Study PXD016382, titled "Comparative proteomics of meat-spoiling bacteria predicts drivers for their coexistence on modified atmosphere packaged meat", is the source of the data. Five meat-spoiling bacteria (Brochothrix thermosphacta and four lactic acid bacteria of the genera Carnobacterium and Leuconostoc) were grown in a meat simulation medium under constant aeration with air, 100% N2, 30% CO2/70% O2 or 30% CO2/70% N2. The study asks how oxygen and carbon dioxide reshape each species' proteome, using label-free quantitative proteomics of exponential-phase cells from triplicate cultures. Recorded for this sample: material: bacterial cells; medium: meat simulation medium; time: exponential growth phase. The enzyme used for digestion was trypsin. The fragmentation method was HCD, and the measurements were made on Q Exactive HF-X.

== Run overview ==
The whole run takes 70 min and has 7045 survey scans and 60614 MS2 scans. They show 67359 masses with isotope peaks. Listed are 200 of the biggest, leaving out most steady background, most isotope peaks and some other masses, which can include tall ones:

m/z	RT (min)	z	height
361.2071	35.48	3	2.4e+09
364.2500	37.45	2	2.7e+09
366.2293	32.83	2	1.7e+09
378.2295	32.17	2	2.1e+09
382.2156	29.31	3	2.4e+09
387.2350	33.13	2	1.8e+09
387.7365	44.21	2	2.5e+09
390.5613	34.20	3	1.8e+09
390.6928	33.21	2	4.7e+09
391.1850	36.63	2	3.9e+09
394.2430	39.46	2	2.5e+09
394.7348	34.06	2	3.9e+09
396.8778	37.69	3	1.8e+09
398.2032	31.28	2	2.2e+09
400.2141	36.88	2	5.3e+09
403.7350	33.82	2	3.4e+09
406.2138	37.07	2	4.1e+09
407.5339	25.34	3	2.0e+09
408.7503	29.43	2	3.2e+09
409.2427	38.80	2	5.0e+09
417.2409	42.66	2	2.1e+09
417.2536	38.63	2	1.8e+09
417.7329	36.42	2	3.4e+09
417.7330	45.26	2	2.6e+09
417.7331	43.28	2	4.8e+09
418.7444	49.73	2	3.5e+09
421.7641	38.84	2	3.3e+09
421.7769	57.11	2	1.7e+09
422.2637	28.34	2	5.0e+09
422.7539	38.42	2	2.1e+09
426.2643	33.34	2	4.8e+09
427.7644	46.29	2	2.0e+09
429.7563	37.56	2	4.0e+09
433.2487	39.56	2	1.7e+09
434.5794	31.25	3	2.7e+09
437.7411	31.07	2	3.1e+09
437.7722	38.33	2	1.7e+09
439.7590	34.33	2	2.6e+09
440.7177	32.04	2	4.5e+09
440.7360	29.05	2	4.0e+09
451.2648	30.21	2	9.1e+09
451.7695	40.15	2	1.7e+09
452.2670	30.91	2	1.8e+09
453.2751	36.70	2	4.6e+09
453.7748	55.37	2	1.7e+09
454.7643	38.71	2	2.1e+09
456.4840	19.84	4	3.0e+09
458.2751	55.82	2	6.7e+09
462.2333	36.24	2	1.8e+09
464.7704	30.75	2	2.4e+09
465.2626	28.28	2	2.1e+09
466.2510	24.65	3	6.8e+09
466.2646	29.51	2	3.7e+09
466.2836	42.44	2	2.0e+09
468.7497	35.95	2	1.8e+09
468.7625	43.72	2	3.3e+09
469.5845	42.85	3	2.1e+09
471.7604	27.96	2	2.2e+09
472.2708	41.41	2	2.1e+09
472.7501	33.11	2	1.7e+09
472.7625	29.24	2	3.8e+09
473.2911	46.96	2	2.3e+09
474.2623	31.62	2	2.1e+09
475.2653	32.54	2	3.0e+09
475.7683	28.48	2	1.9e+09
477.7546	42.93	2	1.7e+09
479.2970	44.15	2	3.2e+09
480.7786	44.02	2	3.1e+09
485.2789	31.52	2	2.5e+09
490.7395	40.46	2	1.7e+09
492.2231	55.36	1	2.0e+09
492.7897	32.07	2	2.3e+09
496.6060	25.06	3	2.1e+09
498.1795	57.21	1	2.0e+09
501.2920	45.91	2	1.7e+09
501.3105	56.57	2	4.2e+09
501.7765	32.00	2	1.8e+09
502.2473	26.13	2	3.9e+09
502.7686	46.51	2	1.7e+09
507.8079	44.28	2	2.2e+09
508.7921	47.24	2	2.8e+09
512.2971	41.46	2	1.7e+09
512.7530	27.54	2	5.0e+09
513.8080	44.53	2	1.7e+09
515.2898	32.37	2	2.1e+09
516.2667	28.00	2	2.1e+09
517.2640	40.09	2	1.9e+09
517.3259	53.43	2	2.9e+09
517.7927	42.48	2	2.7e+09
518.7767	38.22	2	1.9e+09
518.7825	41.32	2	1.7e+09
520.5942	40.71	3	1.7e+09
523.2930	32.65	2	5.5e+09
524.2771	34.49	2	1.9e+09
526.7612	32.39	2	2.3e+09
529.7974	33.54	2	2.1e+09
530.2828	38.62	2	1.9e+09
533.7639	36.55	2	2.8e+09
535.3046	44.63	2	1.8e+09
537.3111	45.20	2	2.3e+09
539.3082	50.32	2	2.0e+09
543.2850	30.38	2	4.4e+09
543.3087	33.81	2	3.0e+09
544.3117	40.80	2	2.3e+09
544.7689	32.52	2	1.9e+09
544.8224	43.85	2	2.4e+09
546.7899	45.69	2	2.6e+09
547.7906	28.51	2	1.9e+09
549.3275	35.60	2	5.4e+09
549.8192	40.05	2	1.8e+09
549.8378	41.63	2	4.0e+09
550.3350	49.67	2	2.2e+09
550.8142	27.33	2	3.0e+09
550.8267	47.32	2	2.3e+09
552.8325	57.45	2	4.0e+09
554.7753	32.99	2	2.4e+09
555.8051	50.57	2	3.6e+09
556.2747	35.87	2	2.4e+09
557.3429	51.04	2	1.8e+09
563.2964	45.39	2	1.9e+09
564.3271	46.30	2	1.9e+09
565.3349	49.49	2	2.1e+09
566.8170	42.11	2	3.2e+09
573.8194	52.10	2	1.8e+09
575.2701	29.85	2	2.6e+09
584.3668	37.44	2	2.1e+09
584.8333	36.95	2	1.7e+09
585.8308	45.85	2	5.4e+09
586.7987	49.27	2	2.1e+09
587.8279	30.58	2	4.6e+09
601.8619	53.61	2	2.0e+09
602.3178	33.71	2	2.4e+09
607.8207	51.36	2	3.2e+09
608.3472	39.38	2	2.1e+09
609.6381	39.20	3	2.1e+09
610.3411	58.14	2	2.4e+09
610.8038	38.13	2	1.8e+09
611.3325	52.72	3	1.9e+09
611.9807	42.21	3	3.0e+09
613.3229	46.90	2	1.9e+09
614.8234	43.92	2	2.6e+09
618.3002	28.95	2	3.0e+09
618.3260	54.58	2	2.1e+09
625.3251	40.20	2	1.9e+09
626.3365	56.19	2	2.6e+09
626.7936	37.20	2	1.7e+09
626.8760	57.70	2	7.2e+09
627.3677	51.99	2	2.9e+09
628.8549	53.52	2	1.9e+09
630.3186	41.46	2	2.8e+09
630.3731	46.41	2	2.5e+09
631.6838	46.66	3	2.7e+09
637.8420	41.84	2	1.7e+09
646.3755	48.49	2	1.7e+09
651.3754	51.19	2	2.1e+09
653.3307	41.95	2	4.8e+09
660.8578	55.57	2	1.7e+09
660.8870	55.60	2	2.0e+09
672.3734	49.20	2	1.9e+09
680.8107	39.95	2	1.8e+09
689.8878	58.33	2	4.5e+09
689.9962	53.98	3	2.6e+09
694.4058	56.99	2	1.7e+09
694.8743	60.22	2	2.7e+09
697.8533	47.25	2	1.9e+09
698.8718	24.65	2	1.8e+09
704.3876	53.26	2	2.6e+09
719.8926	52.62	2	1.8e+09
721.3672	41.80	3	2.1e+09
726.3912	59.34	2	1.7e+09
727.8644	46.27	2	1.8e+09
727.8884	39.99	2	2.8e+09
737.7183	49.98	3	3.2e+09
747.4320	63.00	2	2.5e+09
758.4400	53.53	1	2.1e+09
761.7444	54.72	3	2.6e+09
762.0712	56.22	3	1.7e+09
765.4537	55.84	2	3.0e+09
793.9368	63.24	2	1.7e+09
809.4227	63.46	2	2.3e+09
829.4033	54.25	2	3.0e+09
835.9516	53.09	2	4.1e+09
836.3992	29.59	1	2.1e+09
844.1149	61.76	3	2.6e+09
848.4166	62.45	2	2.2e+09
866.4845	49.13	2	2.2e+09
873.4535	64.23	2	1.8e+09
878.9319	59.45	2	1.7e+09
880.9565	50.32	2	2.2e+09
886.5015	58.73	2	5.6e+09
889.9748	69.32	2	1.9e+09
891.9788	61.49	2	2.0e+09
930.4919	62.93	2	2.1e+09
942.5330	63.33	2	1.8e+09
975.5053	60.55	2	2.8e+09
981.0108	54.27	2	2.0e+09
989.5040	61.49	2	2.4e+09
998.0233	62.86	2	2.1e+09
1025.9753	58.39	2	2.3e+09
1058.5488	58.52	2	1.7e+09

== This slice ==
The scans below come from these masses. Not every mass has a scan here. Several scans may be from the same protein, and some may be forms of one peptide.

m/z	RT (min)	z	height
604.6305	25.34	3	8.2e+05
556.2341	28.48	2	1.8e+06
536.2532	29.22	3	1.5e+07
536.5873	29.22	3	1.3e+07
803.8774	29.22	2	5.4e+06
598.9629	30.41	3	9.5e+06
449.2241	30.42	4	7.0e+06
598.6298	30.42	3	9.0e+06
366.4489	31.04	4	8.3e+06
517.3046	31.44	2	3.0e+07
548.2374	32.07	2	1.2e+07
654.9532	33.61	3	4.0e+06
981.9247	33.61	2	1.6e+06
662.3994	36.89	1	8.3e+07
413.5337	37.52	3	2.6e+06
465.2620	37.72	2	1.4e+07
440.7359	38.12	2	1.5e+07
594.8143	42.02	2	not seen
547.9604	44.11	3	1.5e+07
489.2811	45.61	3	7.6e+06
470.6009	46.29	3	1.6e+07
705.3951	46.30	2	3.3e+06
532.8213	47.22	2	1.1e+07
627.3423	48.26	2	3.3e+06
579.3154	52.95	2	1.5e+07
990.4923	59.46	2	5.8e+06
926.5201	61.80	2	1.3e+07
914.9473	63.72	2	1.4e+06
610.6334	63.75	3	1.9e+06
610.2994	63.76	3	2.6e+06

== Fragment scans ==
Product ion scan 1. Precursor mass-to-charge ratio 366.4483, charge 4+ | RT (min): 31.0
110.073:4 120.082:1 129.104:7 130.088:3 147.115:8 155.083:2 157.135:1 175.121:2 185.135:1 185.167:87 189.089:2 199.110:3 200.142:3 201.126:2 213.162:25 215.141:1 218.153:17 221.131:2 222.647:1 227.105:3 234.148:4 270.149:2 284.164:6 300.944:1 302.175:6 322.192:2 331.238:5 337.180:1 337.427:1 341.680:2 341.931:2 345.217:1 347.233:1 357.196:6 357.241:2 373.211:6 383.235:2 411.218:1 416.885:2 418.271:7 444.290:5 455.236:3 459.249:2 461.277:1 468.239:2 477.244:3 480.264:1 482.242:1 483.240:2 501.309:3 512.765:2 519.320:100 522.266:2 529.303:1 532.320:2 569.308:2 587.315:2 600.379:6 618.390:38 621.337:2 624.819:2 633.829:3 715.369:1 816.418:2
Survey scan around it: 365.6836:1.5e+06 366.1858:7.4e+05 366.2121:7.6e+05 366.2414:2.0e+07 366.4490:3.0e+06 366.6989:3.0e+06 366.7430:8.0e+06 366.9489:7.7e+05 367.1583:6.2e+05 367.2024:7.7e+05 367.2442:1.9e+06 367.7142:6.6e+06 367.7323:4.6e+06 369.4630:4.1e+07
Sequence: VPELAHTQQHFR [90%]
What each peak is:
110.073: imm. H
455.236: y11+++
633.829: y10++
477.244: y7++
341.680: y11++++
624.819: y10-H2O++
816.418: y6
322.192: y2
468.239: y7-H2O++
341.931: y11++++ 13C
569.308: y9++
587.315: y4
175.121: y1
459.249: y3
512.765: y8++
120.082: imm. F
715.369: y5

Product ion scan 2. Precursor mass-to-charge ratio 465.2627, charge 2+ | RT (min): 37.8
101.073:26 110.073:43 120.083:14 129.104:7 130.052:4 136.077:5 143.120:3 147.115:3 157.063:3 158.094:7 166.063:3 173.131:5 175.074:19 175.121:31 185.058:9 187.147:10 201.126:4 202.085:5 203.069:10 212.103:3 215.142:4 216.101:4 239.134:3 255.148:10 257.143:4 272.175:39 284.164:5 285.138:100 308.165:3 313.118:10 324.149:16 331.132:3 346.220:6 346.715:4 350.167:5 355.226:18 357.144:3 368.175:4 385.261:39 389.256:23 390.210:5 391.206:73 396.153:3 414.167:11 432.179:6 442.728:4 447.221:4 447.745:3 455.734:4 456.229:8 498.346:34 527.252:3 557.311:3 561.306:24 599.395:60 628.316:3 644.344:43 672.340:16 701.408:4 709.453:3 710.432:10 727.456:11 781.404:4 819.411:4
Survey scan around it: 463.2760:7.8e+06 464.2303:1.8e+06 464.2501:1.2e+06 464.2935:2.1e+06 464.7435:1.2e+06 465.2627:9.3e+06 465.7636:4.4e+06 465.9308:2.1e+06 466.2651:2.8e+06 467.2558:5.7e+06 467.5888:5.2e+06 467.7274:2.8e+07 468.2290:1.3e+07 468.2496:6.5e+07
Sequence: DSQTILPR [99%]
What each peak is:
599.395: y5
272.175: y2
385.261: y3
498.346: y4
175.121: y1
101.073: imm. Q
175.074: a2
355.226: y6-H2O++
727.456: y6
414.167: b4-H2O
203.069: b2
710.432: y6-NH3
313.118: b3-H2O
255.148: y2-NH3
185.058: b2-H2O
158.094: y1-NH3
432.179: b4
331.132: b3
527.252: b5-H2O

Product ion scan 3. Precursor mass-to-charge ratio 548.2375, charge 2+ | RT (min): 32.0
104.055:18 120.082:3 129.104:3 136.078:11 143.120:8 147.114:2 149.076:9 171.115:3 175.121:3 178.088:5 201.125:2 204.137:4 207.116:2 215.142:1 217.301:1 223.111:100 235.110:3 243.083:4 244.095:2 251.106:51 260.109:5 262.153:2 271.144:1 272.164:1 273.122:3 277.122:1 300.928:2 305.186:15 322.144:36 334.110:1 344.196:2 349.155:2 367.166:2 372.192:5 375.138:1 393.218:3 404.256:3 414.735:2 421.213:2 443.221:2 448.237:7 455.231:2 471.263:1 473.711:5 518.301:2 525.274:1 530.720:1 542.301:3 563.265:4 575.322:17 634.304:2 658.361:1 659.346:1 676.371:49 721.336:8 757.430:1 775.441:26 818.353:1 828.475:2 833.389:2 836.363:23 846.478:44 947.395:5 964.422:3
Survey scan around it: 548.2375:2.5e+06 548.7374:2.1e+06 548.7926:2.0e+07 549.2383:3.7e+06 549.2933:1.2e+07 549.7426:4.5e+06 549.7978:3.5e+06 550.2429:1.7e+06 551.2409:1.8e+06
Sequence: MQDSADWSR [99%]
What each peak is:
836.363: y7
104.055: imm. M
721.336: y6
448.237: y3
260.109: b2
947.395: y8-NH3
473.711: y8-H2O++
243.083: b2-NH3
563.265: y4
964.422: y8
175.121: y1
634.304: y5
262.153: y2
375.138: b3
818.353: y7-H2O
Probably co-isolated: SYAVTGNVTGK (2+), giving y1 147.114, y2 204.137, b2 251.106, y3 305.186, b3 322.144, y4 404.256, b4 421.213, y5 518.301, y6 575.322, y7 676.371, y8 775.441, y9 846.478

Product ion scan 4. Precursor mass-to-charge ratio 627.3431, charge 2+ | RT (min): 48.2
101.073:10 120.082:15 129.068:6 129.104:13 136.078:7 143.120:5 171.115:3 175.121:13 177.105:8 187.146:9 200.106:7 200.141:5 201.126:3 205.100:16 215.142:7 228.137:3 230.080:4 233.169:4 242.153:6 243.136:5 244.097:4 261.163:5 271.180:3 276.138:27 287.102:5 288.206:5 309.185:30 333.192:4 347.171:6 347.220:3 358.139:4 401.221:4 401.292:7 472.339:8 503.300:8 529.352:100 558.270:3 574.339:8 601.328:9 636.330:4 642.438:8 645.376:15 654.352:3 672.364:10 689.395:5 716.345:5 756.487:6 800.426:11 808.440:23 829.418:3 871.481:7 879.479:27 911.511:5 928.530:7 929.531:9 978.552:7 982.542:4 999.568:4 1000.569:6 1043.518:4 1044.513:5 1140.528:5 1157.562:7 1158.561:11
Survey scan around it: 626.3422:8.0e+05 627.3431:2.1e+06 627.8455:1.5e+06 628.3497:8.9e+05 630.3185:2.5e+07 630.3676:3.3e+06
Sequence: GFAVAYAAGIGTR [99%]
What each peak is:
879.479: y9
276.138: b3
808.440: y8
205.100: b2
645.376: y7
120.082: imm. F
175.121: y1
574.339: y6
177.105: a2
503.300: y5
136.078: imm. Y
200.106: int AAG
978.552: y10
242.153: int AVA
333.192: y3
228.137: int GIG

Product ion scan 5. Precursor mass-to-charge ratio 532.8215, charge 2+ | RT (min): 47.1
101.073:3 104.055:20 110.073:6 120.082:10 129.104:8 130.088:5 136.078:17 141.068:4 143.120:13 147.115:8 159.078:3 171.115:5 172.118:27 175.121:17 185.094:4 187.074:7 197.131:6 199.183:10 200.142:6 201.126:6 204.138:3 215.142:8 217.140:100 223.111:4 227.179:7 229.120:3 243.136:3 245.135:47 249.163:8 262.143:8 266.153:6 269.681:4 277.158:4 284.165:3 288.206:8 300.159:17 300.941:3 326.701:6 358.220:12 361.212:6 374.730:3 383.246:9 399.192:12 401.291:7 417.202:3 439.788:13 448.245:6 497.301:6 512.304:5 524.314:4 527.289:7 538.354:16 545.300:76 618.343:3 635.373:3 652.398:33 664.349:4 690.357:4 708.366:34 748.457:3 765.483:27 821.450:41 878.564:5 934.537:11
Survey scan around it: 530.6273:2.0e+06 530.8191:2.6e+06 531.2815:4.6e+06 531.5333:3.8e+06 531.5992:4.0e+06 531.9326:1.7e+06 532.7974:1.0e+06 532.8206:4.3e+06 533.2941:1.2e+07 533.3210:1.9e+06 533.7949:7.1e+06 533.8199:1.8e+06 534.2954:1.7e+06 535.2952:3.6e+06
Sequence: ADILNHLIR [99%]
What each peak is:
652.398: y5
765.483: y6
175.121: y1
300.159: b3
538.354: y4
439.788: y7++
383.246: y6++
288.206: y2
527.289: b5
187.074: b2
401.291: y3
497.301: y8++
110.073: imm. H
326.701: y5++
878.564: y7
664.349: b6
269.681: y4++
635.373: y5-NH3
748.457: y6-NH3
374.730: y6-NH3++
159.078: a2
Probably co-isolated: MLLYPSVDK (2+), giving y1 147.115, b2 245.135, y2 262.143, b3 358.220, y3 361.212, y4 448.245, y5 545.300, b5 618.343, y6 708.366, y7 821.450, y8 934.537

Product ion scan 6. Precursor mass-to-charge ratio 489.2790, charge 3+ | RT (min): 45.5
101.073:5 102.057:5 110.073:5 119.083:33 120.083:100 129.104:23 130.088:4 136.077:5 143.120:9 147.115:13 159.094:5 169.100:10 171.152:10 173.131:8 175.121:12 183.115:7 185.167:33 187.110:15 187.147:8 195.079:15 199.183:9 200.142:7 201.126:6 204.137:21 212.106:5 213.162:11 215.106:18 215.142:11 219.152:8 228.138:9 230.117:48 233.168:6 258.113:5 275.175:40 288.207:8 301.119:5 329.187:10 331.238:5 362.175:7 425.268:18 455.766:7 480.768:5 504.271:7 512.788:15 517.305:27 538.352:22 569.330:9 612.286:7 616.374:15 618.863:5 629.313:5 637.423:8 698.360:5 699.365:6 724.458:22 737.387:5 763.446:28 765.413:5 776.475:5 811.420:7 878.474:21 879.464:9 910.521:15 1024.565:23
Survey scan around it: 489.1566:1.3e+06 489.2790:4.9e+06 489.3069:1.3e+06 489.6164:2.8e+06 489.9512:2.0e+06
Sequence: TQVINGESVLHLR [90%]
What each peak is:
230.117: b2
1024.565: y9
724.458: y6
538.352: y4
425.268: y3
512.788: y9++
910.521: y8
175.121: y1
329.187: b3
569.330: y10++
637.423: y5
288.207: y2
504.271: y9-NH3++
455.766: y8++
212.106: b2-H2O
102.057: imm. E
110.073: imm. H
101.073: imm. Q
618.863: y11++
301.119: int NGE

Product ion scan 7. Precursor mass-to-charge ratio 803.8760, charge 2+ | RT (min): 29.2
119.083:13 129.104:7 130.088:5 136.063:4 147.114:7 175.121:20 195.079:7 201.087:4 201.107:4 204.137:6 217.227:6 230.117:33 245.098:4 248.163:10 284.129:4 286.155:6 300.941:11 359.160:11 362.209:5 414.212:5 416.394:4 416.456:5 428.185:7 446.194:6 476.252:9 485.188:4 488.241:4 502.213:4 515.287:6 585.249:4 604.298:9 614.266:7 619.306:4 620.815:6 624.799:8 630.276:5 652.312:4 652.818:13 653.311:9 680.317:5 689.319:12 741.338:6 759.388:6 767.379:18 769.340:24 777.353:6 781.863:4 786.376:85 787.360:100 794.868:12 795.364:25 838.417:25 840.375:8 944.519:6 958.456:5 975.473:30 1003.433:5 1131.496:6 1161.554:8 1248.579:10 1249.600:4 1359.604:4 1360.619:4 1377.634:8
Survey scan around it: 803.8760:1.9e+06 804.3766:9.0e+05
Sequence: TQESWHAYQNNTK [99%]
What each peak is:
230.117: b2
975.473: y8
838.417: y7
795.364: p-NH3++
769.340: b6
767.379: y6
794.868: p-H2O++
689.319: y11++
359.160: b3
248.163: y2
1248.579: y10
476.252: y4
624.799: y10++
1161.554: y9
1377.634: y11
840.375: b7
614.266: b5-H2O
147.114: y1
129.104: y1-H2O
428.185: b4-H2O
446.194: b4
741.338: a6
1131.496: b9
1003.433: b8
362.209: y3
680.317: y11-H2O++
958.456: y8-NH3
130.088: y1-NH3
488.241: y8++
1360.619: y11-NH3
1359.604: y11-H2O

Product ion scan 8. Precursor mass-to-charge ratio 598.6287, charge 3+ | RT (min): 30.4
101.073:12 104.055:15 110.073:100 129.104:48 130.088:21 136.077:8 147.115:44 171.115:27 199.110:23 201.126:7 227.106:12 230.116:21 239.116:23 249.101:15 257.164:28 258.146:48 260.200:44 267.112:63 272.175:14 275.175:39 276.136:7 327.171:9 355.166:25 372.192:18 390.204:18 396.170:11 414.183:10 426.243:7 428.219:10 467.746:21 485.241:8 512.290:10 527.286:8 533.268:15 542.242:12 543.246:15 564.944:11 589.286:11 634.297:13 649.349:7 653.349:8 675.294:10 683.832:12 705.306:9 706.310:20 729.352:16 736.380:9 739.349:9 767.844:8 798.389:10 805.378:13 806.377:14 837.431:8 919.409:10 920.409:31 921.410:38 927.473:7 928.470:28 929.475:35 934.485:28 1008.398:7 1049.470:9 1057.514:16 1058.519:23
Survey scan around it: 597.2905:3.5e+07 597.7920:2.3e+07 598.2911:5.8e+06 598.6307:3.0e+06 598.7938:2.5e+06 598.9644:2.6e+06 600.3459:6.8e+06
Sequence: TPTQVSDMPTSHHDLK [99%]
What each peak is:
110.073: imm. H
129.104: y1-H2O
260.200: y2
147.115: y1
934.485: y8
171.115: a2
199.110: b2
467.746: y8++
130.088: y1-NH3
729.352: b7
533.268: y9++
104.055: imm. M
634.297: y11++
101.073: imm. Q
683.832: y12++
564.944: y15+++
428.219: b4
675.294: int PTSHHD
512.290: y4
798.389: y14++
739.349: y13-NH3++
736.380: y6
327.171: int PTQ
837.431: y7
527.286: b5
767.844: b14++
426.243: int PTQV
649.349: y5
Probably co-isolated: HEFQYVDQK (2+), giving b2 267.112, y2 275.175, y3 390.204, b3 414.183, b4 542.242, b5 705.306, b7 919.409, y7 927.473

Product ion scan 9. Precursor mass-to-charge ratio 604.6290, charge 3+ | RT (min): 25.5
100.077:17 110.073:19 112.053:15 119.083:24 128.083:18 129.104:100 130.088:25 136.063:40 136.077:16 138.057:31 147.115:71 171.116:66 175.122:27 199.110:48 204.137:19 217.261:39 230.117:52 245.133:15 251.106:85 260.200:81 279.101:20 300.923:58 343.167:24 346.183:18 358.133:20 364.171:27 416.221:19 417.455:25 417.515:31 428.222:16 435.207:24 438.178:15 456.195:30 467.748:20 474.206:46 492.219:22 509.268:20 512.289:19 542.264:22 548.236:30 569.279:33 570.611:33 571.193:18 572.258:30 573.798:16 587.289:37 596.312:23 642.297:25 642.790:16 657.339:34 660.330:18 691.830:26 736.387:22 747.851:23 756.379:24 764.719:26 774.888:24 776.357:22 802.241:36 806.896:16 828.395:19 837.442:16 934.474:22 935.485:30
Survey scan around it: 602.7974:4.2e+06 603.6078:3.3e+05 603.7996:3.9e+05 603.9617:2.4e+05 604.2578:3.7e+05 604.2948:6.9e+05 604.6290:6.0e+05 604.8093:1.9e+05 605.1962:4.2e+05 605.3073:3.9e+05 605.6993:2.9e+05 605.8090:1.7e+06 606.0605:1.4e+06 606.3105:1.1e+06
Sequence: TPTQVSDM(+15.99)PTSHHDLK isolated at M+2 [99%]
What each peak is:
129.104: y1-H2O
260.200: y2
147.115: y1
171.116: a2
199.110: b2
691.830: y12++
130.088: y1-NH3
642.297: y11++
596.312: b6-H2O
736.387: y6
467.748: y8++
416.221: int TQVS
512.289: y4
110.073: imm. H
837.442: y7
428.222: b4

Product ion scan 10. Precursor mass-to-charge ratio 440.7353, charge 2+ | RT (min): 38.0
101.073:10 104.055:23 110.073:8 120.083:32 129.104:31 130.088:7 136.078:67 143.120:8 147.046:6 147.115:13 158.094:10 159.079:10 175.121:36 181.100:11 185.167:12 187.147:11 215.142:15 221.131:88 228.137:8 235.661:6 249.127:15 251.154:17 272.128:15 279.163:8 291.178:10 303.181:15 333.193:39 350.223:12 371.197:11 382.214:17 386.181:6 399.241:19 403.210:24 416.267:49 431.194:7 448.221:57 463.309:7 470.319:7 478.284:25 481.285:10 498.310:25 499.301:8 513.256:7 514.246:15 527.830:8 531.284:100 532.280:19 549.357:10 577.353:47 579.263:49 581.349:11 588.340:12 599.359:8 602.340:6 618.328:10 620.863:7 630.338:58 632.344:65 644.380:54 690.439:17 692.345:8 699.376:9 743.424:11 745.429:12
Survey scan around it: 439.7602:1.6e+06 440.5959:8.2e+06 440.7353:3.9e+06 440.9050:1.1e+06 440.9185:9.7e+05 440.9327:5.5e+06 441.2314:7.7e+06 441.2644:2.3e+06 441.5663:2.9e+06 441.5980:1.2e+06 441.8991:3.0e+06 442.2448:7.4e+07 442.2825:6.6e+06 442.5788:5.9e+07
Sequence: TFTDLAGR [99%]
What each peak is:
221.131: a2
632.344: y6
416.267: y4
175.121: y1
120.083: imm. F
399.241: y4-NH3
249.127: b2
303.181: y3
158.094: y1-NH3

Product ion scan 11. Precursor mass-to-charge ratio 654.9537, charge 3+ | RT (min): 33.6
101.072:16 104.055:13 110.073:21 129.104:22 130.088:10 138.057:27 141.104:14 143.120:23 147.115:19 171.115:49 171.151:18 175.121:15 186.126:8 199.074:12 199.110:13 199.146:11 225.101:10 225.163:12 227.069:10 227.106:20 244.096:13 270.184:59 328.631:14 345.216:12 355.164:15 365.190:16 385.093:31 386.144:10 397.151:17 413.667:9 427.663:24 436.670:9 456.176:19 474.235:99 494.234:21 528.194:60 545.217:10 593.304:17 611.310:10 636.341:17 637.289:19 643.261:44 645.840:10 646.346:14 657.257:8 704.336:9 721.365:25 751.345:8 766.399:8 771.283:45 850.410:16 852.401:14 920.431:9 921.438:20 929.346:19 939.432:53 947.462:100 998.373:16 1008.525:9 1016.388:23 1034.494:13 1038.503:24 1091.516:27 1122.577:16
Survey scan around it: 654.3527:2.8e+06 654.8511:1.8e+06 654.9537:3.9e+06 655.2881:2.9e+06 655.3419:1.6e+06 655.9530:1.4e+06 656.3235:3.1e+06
Sequence: HSDGMQDTGSPEQVESMK [99%]
What each peak is:
947.462: y8
474.235: y8++
528.194: b5
771.283: b7
1091.516: y10
721.365: y6
427.663: b8-H2O++
1016.388: b10
129.104: y1-H2O
110.073: imm. H
494.234: y4
227.106: int PE
929.346: b9
456.176: b9-H2O++
147.115: y1
397.151: b4
593.304: y5
365.190: y3
850.410: y7
101.072: imm. Q
998.373: b10-H2O
355.164: int PEQ
328.631: b6++
244.096: int QD
199.110: int PE-CO
1034.494: y9
104.055: imm. M
130.088: y1-NH3
225.101: b2
386.144: b7++
436.670: b8++
704.336: y6-NH3

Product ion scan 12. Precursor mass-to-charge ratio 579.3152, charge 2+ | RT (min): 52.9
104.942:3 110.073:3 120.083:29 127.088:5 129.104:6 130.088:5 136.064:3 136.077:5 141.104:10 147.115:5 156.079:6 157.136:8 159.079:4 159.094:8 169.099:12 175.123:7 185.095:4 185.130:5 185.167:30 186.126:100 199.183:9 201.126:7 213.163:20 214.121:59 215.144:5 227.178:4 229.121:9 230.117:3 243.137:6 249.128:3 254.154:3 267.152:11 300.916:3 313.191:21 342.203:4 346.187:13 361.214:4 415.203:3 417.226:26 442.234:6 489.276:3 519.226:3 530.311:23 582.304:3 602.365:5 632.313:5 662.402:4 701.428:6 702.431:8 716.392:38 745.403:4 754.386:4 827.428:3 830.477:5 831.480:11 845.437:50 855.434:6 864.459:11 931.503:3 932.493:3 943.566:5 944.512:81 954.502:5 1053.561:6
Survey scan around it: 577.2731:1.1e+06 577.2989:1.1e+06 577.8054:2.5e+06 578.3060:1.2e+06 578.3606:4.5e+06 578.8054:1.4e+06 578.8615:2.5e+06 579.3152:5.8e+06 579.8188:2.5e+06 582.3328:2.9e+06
Sequence: NVVEWLAGNR [99%]
What each peak is:
186.126: a2
944.512: y8
214.121: b2
845.437: y7
716.392: y6
417.226: y4
530.311: y5
313.191: b3
346.187: y3
229.121: int VE
159.094: imm. W
157.136: int LA-CO
175.123: y1
201.126: int VE-CO
442.234: b4
185.130: int LA
827.428: y7-H2O
415.203: int VEW
Probably co-isolated: VLLEVIQVDK (2+), giving y1 147.115, b2 213.163, y3 361.214, y4 489.276, y6 701.428, y7 830.477

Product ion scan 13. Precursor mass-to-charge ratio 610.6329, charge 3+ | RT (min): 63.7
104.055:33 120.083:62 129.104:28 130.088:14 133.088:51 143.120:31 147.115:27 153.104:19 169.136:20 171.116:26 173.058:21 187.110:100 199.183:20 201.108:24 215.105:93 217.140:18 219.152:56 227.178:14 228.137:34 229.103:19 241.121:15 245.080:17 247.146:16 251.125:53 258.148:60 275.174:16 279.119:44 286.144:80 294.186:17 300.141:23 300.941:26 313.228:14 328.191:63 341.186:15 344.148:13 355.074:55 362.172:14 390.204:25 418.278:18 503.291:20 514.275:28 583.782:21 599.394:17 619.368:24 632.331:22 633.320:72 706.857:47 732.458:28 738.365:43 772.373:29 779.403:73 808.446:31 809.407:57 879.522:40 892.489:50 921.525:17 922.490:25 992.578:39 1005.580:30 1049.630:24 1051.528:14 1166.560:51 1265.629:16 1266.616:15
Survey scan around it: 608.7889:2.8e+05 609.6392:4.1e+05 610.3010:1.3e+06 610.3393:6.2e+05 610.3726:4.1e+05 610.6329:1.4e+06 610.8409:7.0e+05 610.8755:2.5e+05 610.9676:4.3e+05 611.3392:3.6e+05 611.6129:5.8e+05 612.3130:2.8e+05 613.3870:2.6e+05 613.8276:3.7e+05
Sequence: N(+0.98)GLMFVDELASHGYFK isolated at M+1 [90%]
What each peak is:
286.144: b3
633.320: y11++
120.083: imm. F
258.148: a3
809.407: y7
1166.560: y10
706.857: y12++
738.365: y6
104.055: imm. M
772.373: y13++
514.275: y4
129.104: y1-H2O
147.115: y1
922.490: y8
583.782: y10++
173.058: b2
294.186: y2
1265.629: y11
130.088: y1-NH3
1051.528: y9
362.172: int FVD
344.148: int VDE

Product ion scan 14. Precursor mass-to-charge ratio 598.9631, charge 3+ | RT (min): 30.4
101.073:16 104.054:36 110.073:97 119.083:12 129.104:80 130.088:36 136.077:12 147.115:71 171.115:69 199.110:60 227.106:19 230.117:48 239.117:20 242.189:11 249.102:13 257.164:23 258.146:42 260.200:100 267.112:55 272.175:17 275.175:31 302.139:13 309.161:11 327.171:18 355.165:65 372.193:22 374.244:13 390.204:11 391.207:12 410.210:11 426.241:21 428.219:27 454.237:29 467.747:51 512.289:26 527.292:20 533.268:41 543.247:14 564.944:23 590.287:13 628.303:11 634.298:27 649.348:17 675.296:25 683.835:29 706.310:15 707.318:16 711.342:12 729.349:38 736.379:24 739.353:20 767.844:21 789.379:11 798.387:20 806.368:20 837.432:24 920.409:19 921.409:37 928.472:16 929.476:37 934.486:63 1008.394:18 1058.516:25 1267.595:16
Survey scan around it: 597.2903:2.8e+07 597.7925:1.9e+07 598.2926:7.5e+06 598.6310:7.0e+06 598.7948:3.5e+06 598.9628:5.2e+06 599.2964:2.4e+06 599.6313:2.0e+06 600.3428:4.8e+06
Sequence: TPTQVSDMPTSHHDLK isolated at M+1 [98%]
What each peak is:
260.200: y2
110.073: imm. H
129.104: y1-H2O
147.115: y1
171.115: a2
934.486: y8
199.110: b2
467.747: y8++
230.117: int TQ
533.268: y9++
729.349: b7
130.088: y1-NH3
104.054: imm. M
683.835: y12++
428.219: b4
634.298: y11++
512.289: y4
675.296: int PTSHHD
837.432: y7
736.379: y6
564.944: y15+++
426.241: int PTQV
767.844: b14++
798.387: y14++
739.353: y13-NH3++
527.292: b5
327.171: int PTQ
649.348: y5
101.073: imm. Q
1267.595: y11
302.139: int VSD
711.342: b7-H2O
410.210: b4-H2O
242.189: y2-H2O
789.379: y14-H2O++
309.161: int PTQ-H2O
628.303: int PTQVSD

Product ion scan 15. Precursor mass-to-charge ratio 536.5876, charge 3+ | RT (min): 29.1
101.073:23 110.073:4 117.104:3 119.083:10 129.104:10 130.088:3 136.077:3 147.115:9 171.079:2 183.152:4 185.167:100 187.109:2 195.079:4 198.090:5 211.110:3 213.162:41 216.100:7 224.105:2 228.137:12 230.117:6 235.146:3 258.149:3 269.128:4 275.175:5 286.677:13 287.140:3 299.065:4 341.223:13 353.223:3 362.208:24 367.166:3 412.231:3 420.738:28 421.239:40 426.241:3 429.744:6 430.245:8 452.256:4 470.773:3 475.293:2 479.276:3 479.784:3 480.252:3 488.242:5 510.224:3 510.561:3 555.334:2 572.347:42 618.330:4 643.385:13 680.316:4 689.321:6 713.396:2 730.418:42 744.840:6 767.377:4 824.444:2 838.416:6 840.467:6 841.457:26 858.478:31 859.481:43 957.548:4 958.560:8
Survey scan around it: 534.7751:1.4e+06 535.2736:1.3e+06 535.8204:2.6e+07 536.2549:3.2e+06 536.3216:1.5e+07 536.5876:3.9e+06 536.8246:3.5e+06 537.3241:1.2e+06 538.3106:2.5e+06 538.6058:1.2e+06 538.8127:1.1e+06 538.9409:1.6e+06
Sequence: TQESWHAYQNNTK isolated at M+1 [85%]; else none of these [15%]
What each peak is:
362.208: y3
101.073: imm. Q
129.104: y1-H2O
147.115: y1
689.321: y11++
230.117: b2
838.416: y7
744.840: y12-NH3++
488.242: y8++
110.073: imm. H
767.377: y6
680.316: y11-H2O++
136.077: imm. Y
130.088: y1-NH3

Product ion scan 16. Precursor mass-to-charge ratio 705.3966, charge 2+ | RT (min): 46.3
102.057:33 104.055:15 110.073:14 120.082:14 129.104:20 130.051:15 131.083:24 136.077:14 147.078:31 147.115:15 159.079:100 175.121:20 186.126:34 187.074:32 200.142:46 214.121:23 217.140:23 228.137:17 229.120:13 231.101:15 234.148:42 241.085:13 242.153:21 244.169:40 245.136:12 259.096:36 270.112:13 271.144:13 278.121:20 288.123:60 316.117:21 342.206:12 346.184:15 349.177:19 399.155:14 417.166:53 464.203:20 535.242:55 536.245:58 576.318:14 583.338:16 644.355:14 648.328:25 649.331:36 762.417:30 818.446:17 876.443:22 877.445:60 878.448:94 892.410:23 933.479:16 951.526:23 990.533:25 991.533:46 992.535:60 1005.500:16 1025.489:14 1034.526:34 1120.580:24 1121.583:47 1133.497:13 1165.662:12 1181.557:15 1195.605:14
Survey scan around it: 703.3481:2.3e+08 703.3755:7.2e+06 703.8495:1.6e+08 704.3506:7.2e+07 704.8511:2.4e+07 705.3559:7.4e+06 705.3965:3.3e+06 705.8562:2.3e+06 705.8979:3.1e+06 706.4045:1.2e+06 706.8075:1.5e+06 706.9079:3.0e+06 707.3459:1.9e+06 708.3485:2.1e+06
Sequence: MITIGHINLQNR [90%]
What each peak is:
217.140: a2
951.526: y8
175.121: y1
583.338: y10++
104.055: imm. M
346.184: b3
644.355: y5
110.073: imm. H
245.136: b2
1165.662: y10

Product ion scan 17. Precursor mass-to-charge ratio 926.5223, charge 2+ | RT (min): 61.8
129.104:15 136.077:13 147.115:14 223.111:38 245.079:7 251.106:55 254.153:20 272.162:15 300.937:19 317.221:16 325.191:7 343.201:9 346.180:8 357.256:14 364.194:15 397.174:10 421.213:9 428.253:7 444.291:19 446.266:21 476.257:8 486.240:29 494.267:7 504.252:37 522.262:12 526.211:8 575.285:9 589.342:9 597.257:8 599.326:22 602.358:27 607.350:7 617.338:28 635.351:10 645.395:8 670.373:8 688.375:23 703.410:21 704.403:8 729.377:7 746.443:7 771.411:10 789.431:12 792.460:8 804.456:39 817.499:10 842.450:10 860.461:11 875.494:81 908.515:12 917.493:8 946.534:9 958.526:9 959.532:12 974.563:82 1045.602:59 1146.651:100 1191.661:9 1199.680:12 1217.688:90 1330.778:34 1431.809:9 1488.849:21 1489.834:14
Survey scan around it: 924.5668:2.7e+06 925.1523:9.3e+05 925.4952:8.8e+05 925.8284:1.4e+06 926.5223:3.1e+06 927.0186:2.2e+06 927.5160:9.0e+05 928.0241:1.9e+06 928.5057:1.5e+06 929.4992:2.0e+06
Sequence: SYLGTLATAVATTGVEGLK [99%]
What each peak is:
1146.651: y12
1217.688: y13
974.563: y10
875.494: y9
1045.602: y11
251.106: b2
804.456: y8
223.111: a2
504.252: b5-H2O
1330.778: y14
617.338: b6-H2O
602.358: y6
688.375: b7-H2O
703.410: y7
446.266: y4
1488.849: y16
254.153: int LGT-H2O
317.221: y3
364.194: b3
272.162: int LGT
129.104: y1-H2O
147.115: y1
136.077: imm. Y
522.262: b5
1199.680: y13-H2O
959.532: b10-H2O
789.431: b8-H2O
860.461: b9-H2O
635.351: b6
343.201: int GTLA
421.213: b4
346.180: b3-H2O
792.460: y17-H2O++
494.267: a5
607.350: a6
428.253: y4-H2O

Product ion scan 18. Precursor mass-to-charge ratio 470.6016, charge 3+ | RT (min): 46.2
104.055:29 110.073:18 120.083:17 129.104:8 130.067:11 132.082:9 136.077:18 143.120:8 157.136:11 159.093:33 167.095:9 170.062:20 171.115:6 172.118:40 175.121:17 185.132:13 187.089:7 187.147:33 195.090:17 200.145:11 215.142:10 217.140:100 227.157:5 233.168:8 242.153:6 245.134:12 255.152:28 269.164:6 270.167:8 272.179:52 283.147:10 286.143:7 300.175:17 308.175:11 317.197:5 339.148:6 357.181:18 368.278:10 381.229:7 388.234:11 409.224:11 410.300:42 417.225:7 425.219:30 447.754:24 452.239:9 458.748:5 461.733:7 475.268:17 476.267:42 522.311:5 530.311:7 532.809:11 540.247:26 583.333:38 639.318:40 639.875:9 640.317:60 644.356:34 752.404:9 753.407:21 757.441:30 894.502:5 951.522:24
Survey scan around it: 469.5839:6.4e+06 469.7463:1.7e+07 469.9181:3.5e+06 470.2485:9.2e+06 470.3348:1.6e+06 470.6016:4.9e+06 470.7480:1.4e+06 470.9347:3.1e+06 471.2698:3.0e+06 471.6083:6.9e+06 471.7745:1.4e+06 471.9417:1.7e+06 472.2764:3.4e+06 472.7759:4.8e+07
Same neutral mass as scan 16, in a different charge state and at about the same time. Shared peaks include that scan's b2, y1, y5, y8 and y10++.
Sequence: MITIGHINLQNR [99%]
What each peak is:
217.140: a2
476.267: y8++
583.333: y10++
644.356: y5
757.441: y6
104.055: imm. M
447.754: y7++
951.522: y8
110.073: imm. H
175.121: y1
245.134: b2
409.224: int TIGH
532.809: y9++
639.875: y11++
417.225: y3
530.311: y4
894.502: y7
Probably co-isolated: GIHSFYNLSAAAR (3+), giving b2 171.115, b3 308.175, y3 317.197, y4 388.234, y5 475.268

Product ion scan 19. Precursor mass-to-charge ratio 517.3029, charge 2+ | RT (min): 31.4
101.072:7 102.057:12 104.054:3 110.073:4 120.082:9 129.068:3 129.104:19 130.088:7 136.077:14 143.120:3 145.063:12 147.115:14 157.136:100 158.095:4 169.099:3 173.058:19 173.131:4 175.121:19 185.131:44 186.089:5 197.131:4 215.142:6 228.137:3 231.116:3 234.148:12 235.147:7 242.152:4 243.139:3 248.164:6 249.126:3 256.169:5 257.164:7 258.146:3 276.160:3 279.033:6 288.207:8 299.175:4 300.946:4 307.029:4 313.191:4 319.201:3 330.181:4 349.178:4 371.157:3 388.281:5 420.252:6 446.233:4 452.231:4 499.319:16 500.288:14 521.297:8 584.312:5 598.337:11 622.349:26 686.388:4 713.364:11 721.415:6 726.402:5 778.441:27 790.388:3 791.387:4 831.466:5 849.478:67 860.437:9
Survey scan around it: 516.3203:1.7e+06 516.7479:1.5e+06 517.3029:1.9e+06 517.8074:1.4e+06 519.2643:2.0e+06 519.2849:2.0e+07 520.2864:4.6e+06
Sequence: AIAGVTTTATK [99%]
What each peak is:
157.136: a2
849.478: y9
185.131: b2
778.441: y8
622.349: y6
129.104: y1-H2O
147.115: y1
521.297: y5
130.088: y1-NH3
101.072: int AG-CO
721.415: y7
420.252: y4
248.164: y2
256.169: b3
831.466: y9-H2O
242.152: int IAG
313.191: b4
129.068: int AG
228.137: int AGV
319.201: y3
258.146: int GVT

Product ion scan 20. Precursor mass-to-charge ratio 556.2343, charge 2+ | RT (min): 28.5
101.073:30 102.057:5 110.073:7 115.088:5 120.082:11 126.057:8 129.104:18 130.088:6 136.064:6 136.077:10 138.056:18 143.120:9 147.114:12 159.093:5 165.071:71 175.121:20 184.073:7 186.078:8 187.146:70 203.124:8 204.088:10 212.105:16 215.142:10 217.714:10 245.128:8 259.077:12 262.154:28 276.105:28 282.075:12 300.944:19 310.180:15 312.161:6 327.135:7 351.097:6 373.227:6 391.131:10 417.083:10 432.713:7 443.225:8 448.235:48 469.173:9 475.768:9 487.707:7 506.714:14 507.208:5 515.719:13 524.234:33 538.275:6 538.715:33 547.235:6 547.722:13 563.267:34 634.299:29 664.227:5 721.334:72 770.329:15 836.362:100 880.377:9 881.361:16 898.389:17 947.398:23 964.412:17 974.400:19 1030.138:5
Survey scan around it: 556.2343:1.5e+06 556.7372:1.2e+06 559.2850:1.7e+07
Relative to scan 3, the neutral mass is about 15.99 Da heavier. Recurring here: scan 3's y1, y2, y3, y4, y5, y6, y7 and y8. Shifted by that mass: scan 3's b2 to 276.105, b3 to 391.131.
Sequence: M(+15.99)QDSADWSR [99%]
What each peak is:
836.362: y7
721.334: y6
448.235: y3
563.267: y4
524.234: p-CH4SO++
101.073: imm. Q
634.299: y5
276.105: b2
262.154: y2
947.398: y8-NH3
175.121: y1
964.412: y8
212.105: b2-CH4SO
547.722: p-NH3++
259.077: b2-NH3
391.131: b3
245.128: y2-NH3
327.135: b3-CH4SO
664.227: b6
159.093: imm. W

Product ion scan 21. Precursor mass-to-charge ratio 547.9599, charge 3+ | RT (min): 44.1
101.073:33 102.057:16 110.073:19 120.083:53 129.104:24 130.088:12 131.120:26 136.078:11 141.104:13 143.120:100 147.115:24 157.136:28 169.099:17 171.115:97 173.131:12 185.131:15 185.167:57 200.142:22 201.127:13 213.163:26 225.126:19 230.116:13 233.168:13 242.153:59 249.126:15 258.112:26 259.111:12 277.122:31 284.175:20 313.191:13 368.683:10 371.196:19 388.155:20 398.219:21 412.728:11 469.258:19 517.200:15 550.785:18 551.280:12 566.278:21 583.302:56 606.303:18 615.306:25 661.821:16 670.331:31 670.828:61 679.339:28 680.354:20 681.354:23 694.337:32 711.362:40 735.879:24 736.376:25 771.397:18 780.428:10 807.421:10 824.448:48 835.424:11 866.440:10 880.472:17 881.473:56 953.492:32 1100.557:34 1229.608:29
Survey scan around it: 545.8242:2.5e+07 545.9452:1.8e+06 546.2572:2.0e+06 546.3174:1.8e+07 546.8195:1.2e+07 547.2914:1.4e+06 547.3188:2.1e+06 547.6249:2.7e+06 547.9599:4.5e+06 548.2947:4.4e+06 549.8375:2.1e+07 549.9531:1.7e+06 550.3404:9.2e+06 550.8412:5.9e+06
Sequence: VALQEFELQNANHK isolated at M+1 [99%]
What each peak is:
143.120: a2
171.115: b2
670.828: y11-NH3++
242.153: int LQ
583.302: y5
120.083: imm. F
824.448: y7
711.362: y6
1100.557: y9
101.073: imm. Q
694.337: y6-NH3
953.492: y8
670.331: y11-H2O++
277.122: int EF
1229.608: y10
157.136: int AL-CO
679.339: y11++
258.112: int QE
615.306: y10++
736.376: y12++ 13C
129.104: y1-H2O
735.879: y12++
147.115: y1
566.278: y5-NH3
398.219: y3
284.175: y2
469.258: y4
110.073: imm. H
371.196: int LQE
771.397: y13++
606.303: y10-H2O++
550.785: y9++
102.057: imm. E
249.126: int EF-CO
185.131: int AL
230.116: int QE-CO
313.191: int ALQ
130.088: y1-NH3
259.111: int EF-H2O
412.728: y7++
807.421: y7-NH3

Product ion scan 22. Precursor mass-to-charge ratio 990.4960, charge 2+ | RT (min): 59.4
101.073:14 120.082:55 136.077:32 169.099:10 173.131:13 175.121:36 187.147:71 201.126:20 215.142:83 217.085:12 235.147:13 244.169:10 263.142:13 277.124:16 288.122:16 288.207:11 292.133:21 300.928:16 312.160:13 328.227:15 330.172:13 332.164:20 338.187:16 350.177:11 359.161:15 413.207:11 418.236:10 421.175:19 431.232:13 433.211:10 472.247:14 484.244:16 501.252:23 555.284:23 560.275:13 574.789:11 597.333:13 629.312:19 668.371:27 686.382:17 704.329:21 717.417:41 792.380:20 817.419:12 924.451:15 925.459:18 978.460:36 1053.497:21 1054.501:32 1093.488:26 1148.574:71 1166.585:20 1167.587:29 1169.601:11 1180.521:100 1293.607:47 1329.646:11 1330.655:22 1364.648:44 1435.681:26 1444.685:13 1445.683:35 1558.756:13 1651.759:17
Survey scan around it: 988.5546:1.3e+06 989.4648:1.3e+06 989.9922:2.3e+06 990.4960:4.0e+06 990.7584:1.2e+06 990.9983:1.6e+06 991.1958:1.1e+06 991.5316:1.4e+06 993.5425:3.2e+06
Sequence: TIISEAAISDWYQYYR isolated at M+1 [99%]
What each peak is:
1180.521: y8
215.142: b2
187.147: a2
1293.607: y9
1364.648: y10
978.460: y6
175.121: y1
136.077: imm. Y
668.371: b7-H2O
1435.681: y11
1093.488: y7
501.252: y3
292.133: int YQ
201.126: int IS
792.380: y5
629.312: y4
1651.759: y13
686.382: b7
288.122: int SEA
338.187: y2
328.227: b3
359.161: int SEAA
101.073: imm. Q
597.333: b6-H2O
173.131: int IS-CO
312.160: int ISE-H2O
330.172: int ISE
217.085: int SE
1169.601: b11-H2O

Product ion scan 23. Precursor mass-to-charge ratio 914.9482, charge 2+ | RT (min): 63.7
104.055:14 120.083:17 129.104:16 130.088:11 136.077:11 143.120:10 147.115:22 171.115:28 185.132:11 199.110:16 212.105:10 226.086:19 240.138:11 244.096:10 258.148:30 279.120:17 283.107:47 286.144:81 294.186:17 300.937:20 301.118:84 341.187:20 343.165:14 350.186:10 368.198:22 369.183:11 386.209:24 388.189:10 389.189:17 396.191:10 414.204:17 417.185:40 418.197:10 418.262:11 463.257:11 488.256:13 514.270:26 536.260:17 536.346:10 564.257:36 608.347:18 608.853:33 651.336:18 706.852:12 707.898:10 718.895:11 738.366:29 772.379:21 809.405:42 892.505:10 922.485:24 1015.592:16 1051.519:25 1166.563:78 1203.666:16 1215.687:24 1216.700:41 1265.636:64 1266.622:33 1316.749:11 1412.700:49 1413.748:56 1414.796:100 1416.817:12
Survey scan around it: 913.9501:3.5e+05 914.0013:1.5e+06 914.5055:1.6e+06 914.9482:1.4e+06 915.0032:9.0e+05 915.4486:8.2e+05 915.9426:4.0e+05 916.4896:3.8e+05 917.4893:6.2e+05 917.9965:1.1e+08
Sequence: N(+0.98)GLMFVDELASHGYFK [98%]
What each peak is:
286.144: b3
1166.563: y10
1265.636: y11
1412.700: y12
809.405: y7
417.185: b4
564.257: b5
258.148: a3
738.366: y6
171.115: int GL
514.270: y4
1051.519: y9
922.485: y8
147.115: y1
772.379: y13++
651.336: y5
294.186: y2
536.260: a5
389.189: a4
279.120: int MF
120.083: imm. F
129.104: y1-H2O
104.055: imm. M
706.852: y12++
185.132: int LA
136.077: imm. Y
130.088: y1-NH3
143.120: int GL-CO

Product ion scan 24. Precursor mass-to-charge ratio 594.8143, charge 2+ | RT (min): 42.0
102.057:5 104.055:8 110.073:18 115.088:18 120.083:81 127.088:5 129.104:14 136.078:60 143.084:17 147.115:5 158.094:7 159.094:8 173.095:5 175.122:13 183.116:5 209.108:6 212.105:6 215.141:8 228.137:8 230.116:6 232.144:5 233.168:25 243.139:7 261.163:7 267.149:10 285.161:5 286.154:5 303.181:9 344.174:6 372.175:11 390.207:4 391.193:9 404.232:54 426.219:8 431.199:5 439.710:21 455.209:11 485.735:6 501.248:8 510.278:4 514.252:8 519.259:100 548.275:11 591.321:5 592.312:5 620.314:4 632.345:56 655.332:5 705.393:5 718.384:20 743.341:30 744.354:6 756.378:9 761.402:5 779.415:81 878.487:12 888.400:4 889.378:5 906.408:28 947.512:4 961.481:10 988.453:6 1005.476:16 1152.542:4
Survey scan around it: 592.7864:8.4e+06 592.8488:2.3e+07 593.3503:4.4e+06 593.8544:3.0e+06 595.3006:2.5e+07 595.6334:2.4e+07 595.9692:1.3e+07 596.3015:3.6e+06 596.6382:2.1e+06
Sequence: LNGWGISANEK [90%]
What each peak is:
718.384: y7
129.104: y1-H2O
548.275: y5
961.481: y9
267.149: b3-H2O
228.137: b2
159.094: imm. W
285.161: b3
147.115: y1
102.057: imm. E
390.207: y3

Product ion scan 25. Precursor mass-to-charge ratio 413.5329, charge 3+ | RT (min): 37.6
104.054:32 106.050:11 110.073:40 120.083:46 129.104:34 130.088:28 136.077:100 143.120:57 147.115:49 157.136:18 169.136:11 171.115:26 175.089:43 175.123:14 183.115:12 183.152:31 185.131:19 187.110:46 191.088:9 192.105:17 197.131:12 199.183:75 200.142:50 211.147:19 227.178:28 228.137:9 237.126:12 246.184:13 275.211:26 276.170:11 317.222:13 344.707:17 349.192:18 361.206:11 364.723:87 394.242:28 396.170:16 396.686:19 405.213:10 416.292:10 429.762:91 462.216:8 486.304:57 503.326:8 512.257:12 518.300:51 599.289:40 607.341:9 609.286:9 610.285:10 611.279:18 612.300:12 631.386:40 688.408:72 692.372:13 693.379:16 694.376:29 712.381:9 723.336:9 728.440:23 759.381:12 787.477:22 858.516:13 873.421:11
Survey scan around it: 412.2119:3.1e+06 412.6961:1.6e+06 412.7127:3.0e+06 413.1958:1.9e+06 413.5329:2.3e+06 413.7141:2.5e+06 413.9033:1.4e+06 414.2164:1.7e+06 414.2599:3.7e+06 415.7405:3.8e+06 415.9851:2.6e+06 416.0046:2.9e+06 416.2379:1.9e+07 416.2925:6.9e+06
Sequence: YTTNFNHWR [90%]
What each peak is:
136.077: imm. Y
120.083: imm. F
110.073: imm. H
237.126: a2
759.381: y5
612.300: y4
873.421: y6

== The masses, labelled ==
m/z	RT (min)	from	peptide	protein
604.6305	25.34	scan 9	TPTQVSDM(+15.99)PTSHHDLK isolated at M+2	Xaa-Pro dipeptidyl-peptidase (A0ABM9UZ87)
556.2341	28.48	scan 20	M(+15.99)QDSADWSR	Xaa-Pro dipeptidyl-peptidase (A0ABM9UZ87)
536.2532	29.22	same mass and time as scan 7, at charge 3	TQESWHAYQNNTK	Xaa-Pro dipeptidyl-peptidase (A0ABM9UZ87)
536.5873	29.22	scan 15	TQESWHAYQNNTK isolated at M+1	Xaa-Pro dipeptidyl-peptidase (A0ABM9UZ87)
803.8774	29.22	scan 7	TQESWHAYQNNTK	Xaa-Pro dipeptidyl-peptidase (A0ABM9UZ87)
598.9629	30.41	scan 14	TPTQVSDMPTSHHDLK isolated at M+1	Xaa-Pro dipeptidyl-peptidase (A0ABM9UZ87)
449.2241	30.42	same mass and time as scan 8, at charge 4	TPTQVSDMPTSHHDLK	Xaa-Pro dipeptidyl-peptidase (A0ABM9UZ87)
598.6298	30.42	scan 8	TPTQVSDMPTSHHDLK	Xaa-Pro dipeptidyl-peptidase (A0ABM9UZ87)
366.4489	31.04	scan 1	VPELAHTQQHFR	Xaa-Pro dipeptidyl-peptidase (A0ABM9UZ87)
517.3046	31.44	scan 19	AIAGVTTTATK	Xaa-Pro dipeptidyl-peptidase (A0ABM9UZ87)
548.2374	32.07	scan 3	MQDSADWSR	Xaa-Pro dipeptidyl-peptidase (A0ABM9UZ87)
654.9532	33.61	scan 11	HSDGMQDTGSPEQVESMK	Xaa-Pro dipeptidyl-peptidase (A0ABM9UZ87)
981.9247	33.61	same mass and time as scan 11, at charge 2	HSDGMQDTGSPEQVESMK	Xaa-Pro dipeptidyl-peptidase (A0ABM9UZ87)
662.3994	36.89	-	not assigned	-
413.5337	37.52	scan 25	YTTNFNHWR	Xaa-Pro dipeptidyl-peptidase (A0ABM9UZ87)
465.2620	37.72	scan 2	DSQTILPR	Xaa-Pro dipeptidyl-peptidase (A0ABM9UZ87)
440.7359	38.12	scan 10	TFTDLAGR	Xaa-Pro dipeptidyl-peptidase (A0ABM9UZ87)
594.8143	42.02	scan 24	LNGWGISANEK	Xaa-Pro dipeptidyl-peptidase (A0ABM9UZ87)
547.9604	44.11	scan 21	VALQEFELQNANHK isolated at M+1	Xaa-Pro dipeptidyl-peptidase (A0ABM9UZ87)
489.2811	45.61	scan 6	TQVINGESVLHLR	a variant or close relative of Xaa-Pro dipeptidyl-peptidase (A0ABM9UZ87)
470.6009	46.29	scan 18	MITIGHINLQNR	Xaa-Pro dipeptidyl-peptidase (A0ABM9UZ87)
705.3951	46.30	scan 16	MITIGHINLQNR	Xaa-Pro dipeptidyl-peptidase (A0ABM9UZ87)
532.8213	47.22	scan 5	ADILNHLIR	Xaa-Pro dipeptidyl-peptidase (A0ABM9UZ87)
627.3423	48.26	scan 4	GFAVAYAAGIGTR	Xaa-Pro dipeptidyl-peptidase (A0ABM9UZ87)
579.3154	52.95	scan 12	NVVEWLAGNR	Xaa-Pro dipeptidyl-peptidase (A0ABM9UZ87)
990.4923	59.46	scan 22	TIISEAAISDWYQYYR isolated at M+1	Xaa-Pro dipeptidyl-peptidase (A0ABM9UZ87)
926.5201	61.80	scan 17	SYLGTLATAVATTGVEGLK	Xaa-Pro dipeptidyl-peptidase (A0ABM9UZ87)
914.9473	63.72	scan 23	N(+0.98)GLMFVDELASHGYFK	Xaa-Pro dipeptidyl-peptidase (A0ABM9UZ87)
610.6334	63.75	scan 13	N(+0.98)GLMFVDELASHGYFK isolated at M+1	Xaa-Pro dipeptidyl-peptidase (A0ABM9UZ87)
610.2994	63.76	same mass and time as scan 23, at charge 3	N(+0.98)GLMFVDELASHGYFK	Xaa-Pro dipeptidyl-peptidase (A0ABM9UZ87)

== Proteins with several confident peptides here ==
- Scans 1, 2, 3, 4, 5, 6, 7, 8, 9, 10, 11, 12, 13, 14, 15, 16, 17, 18, 19, 20, 21, 22, 23, 24 and 25: 19 peptides of Xaa-Pro dipeptidyl-peptidase (C122C_1982, A0ABM9UZ87) or of its close relatives.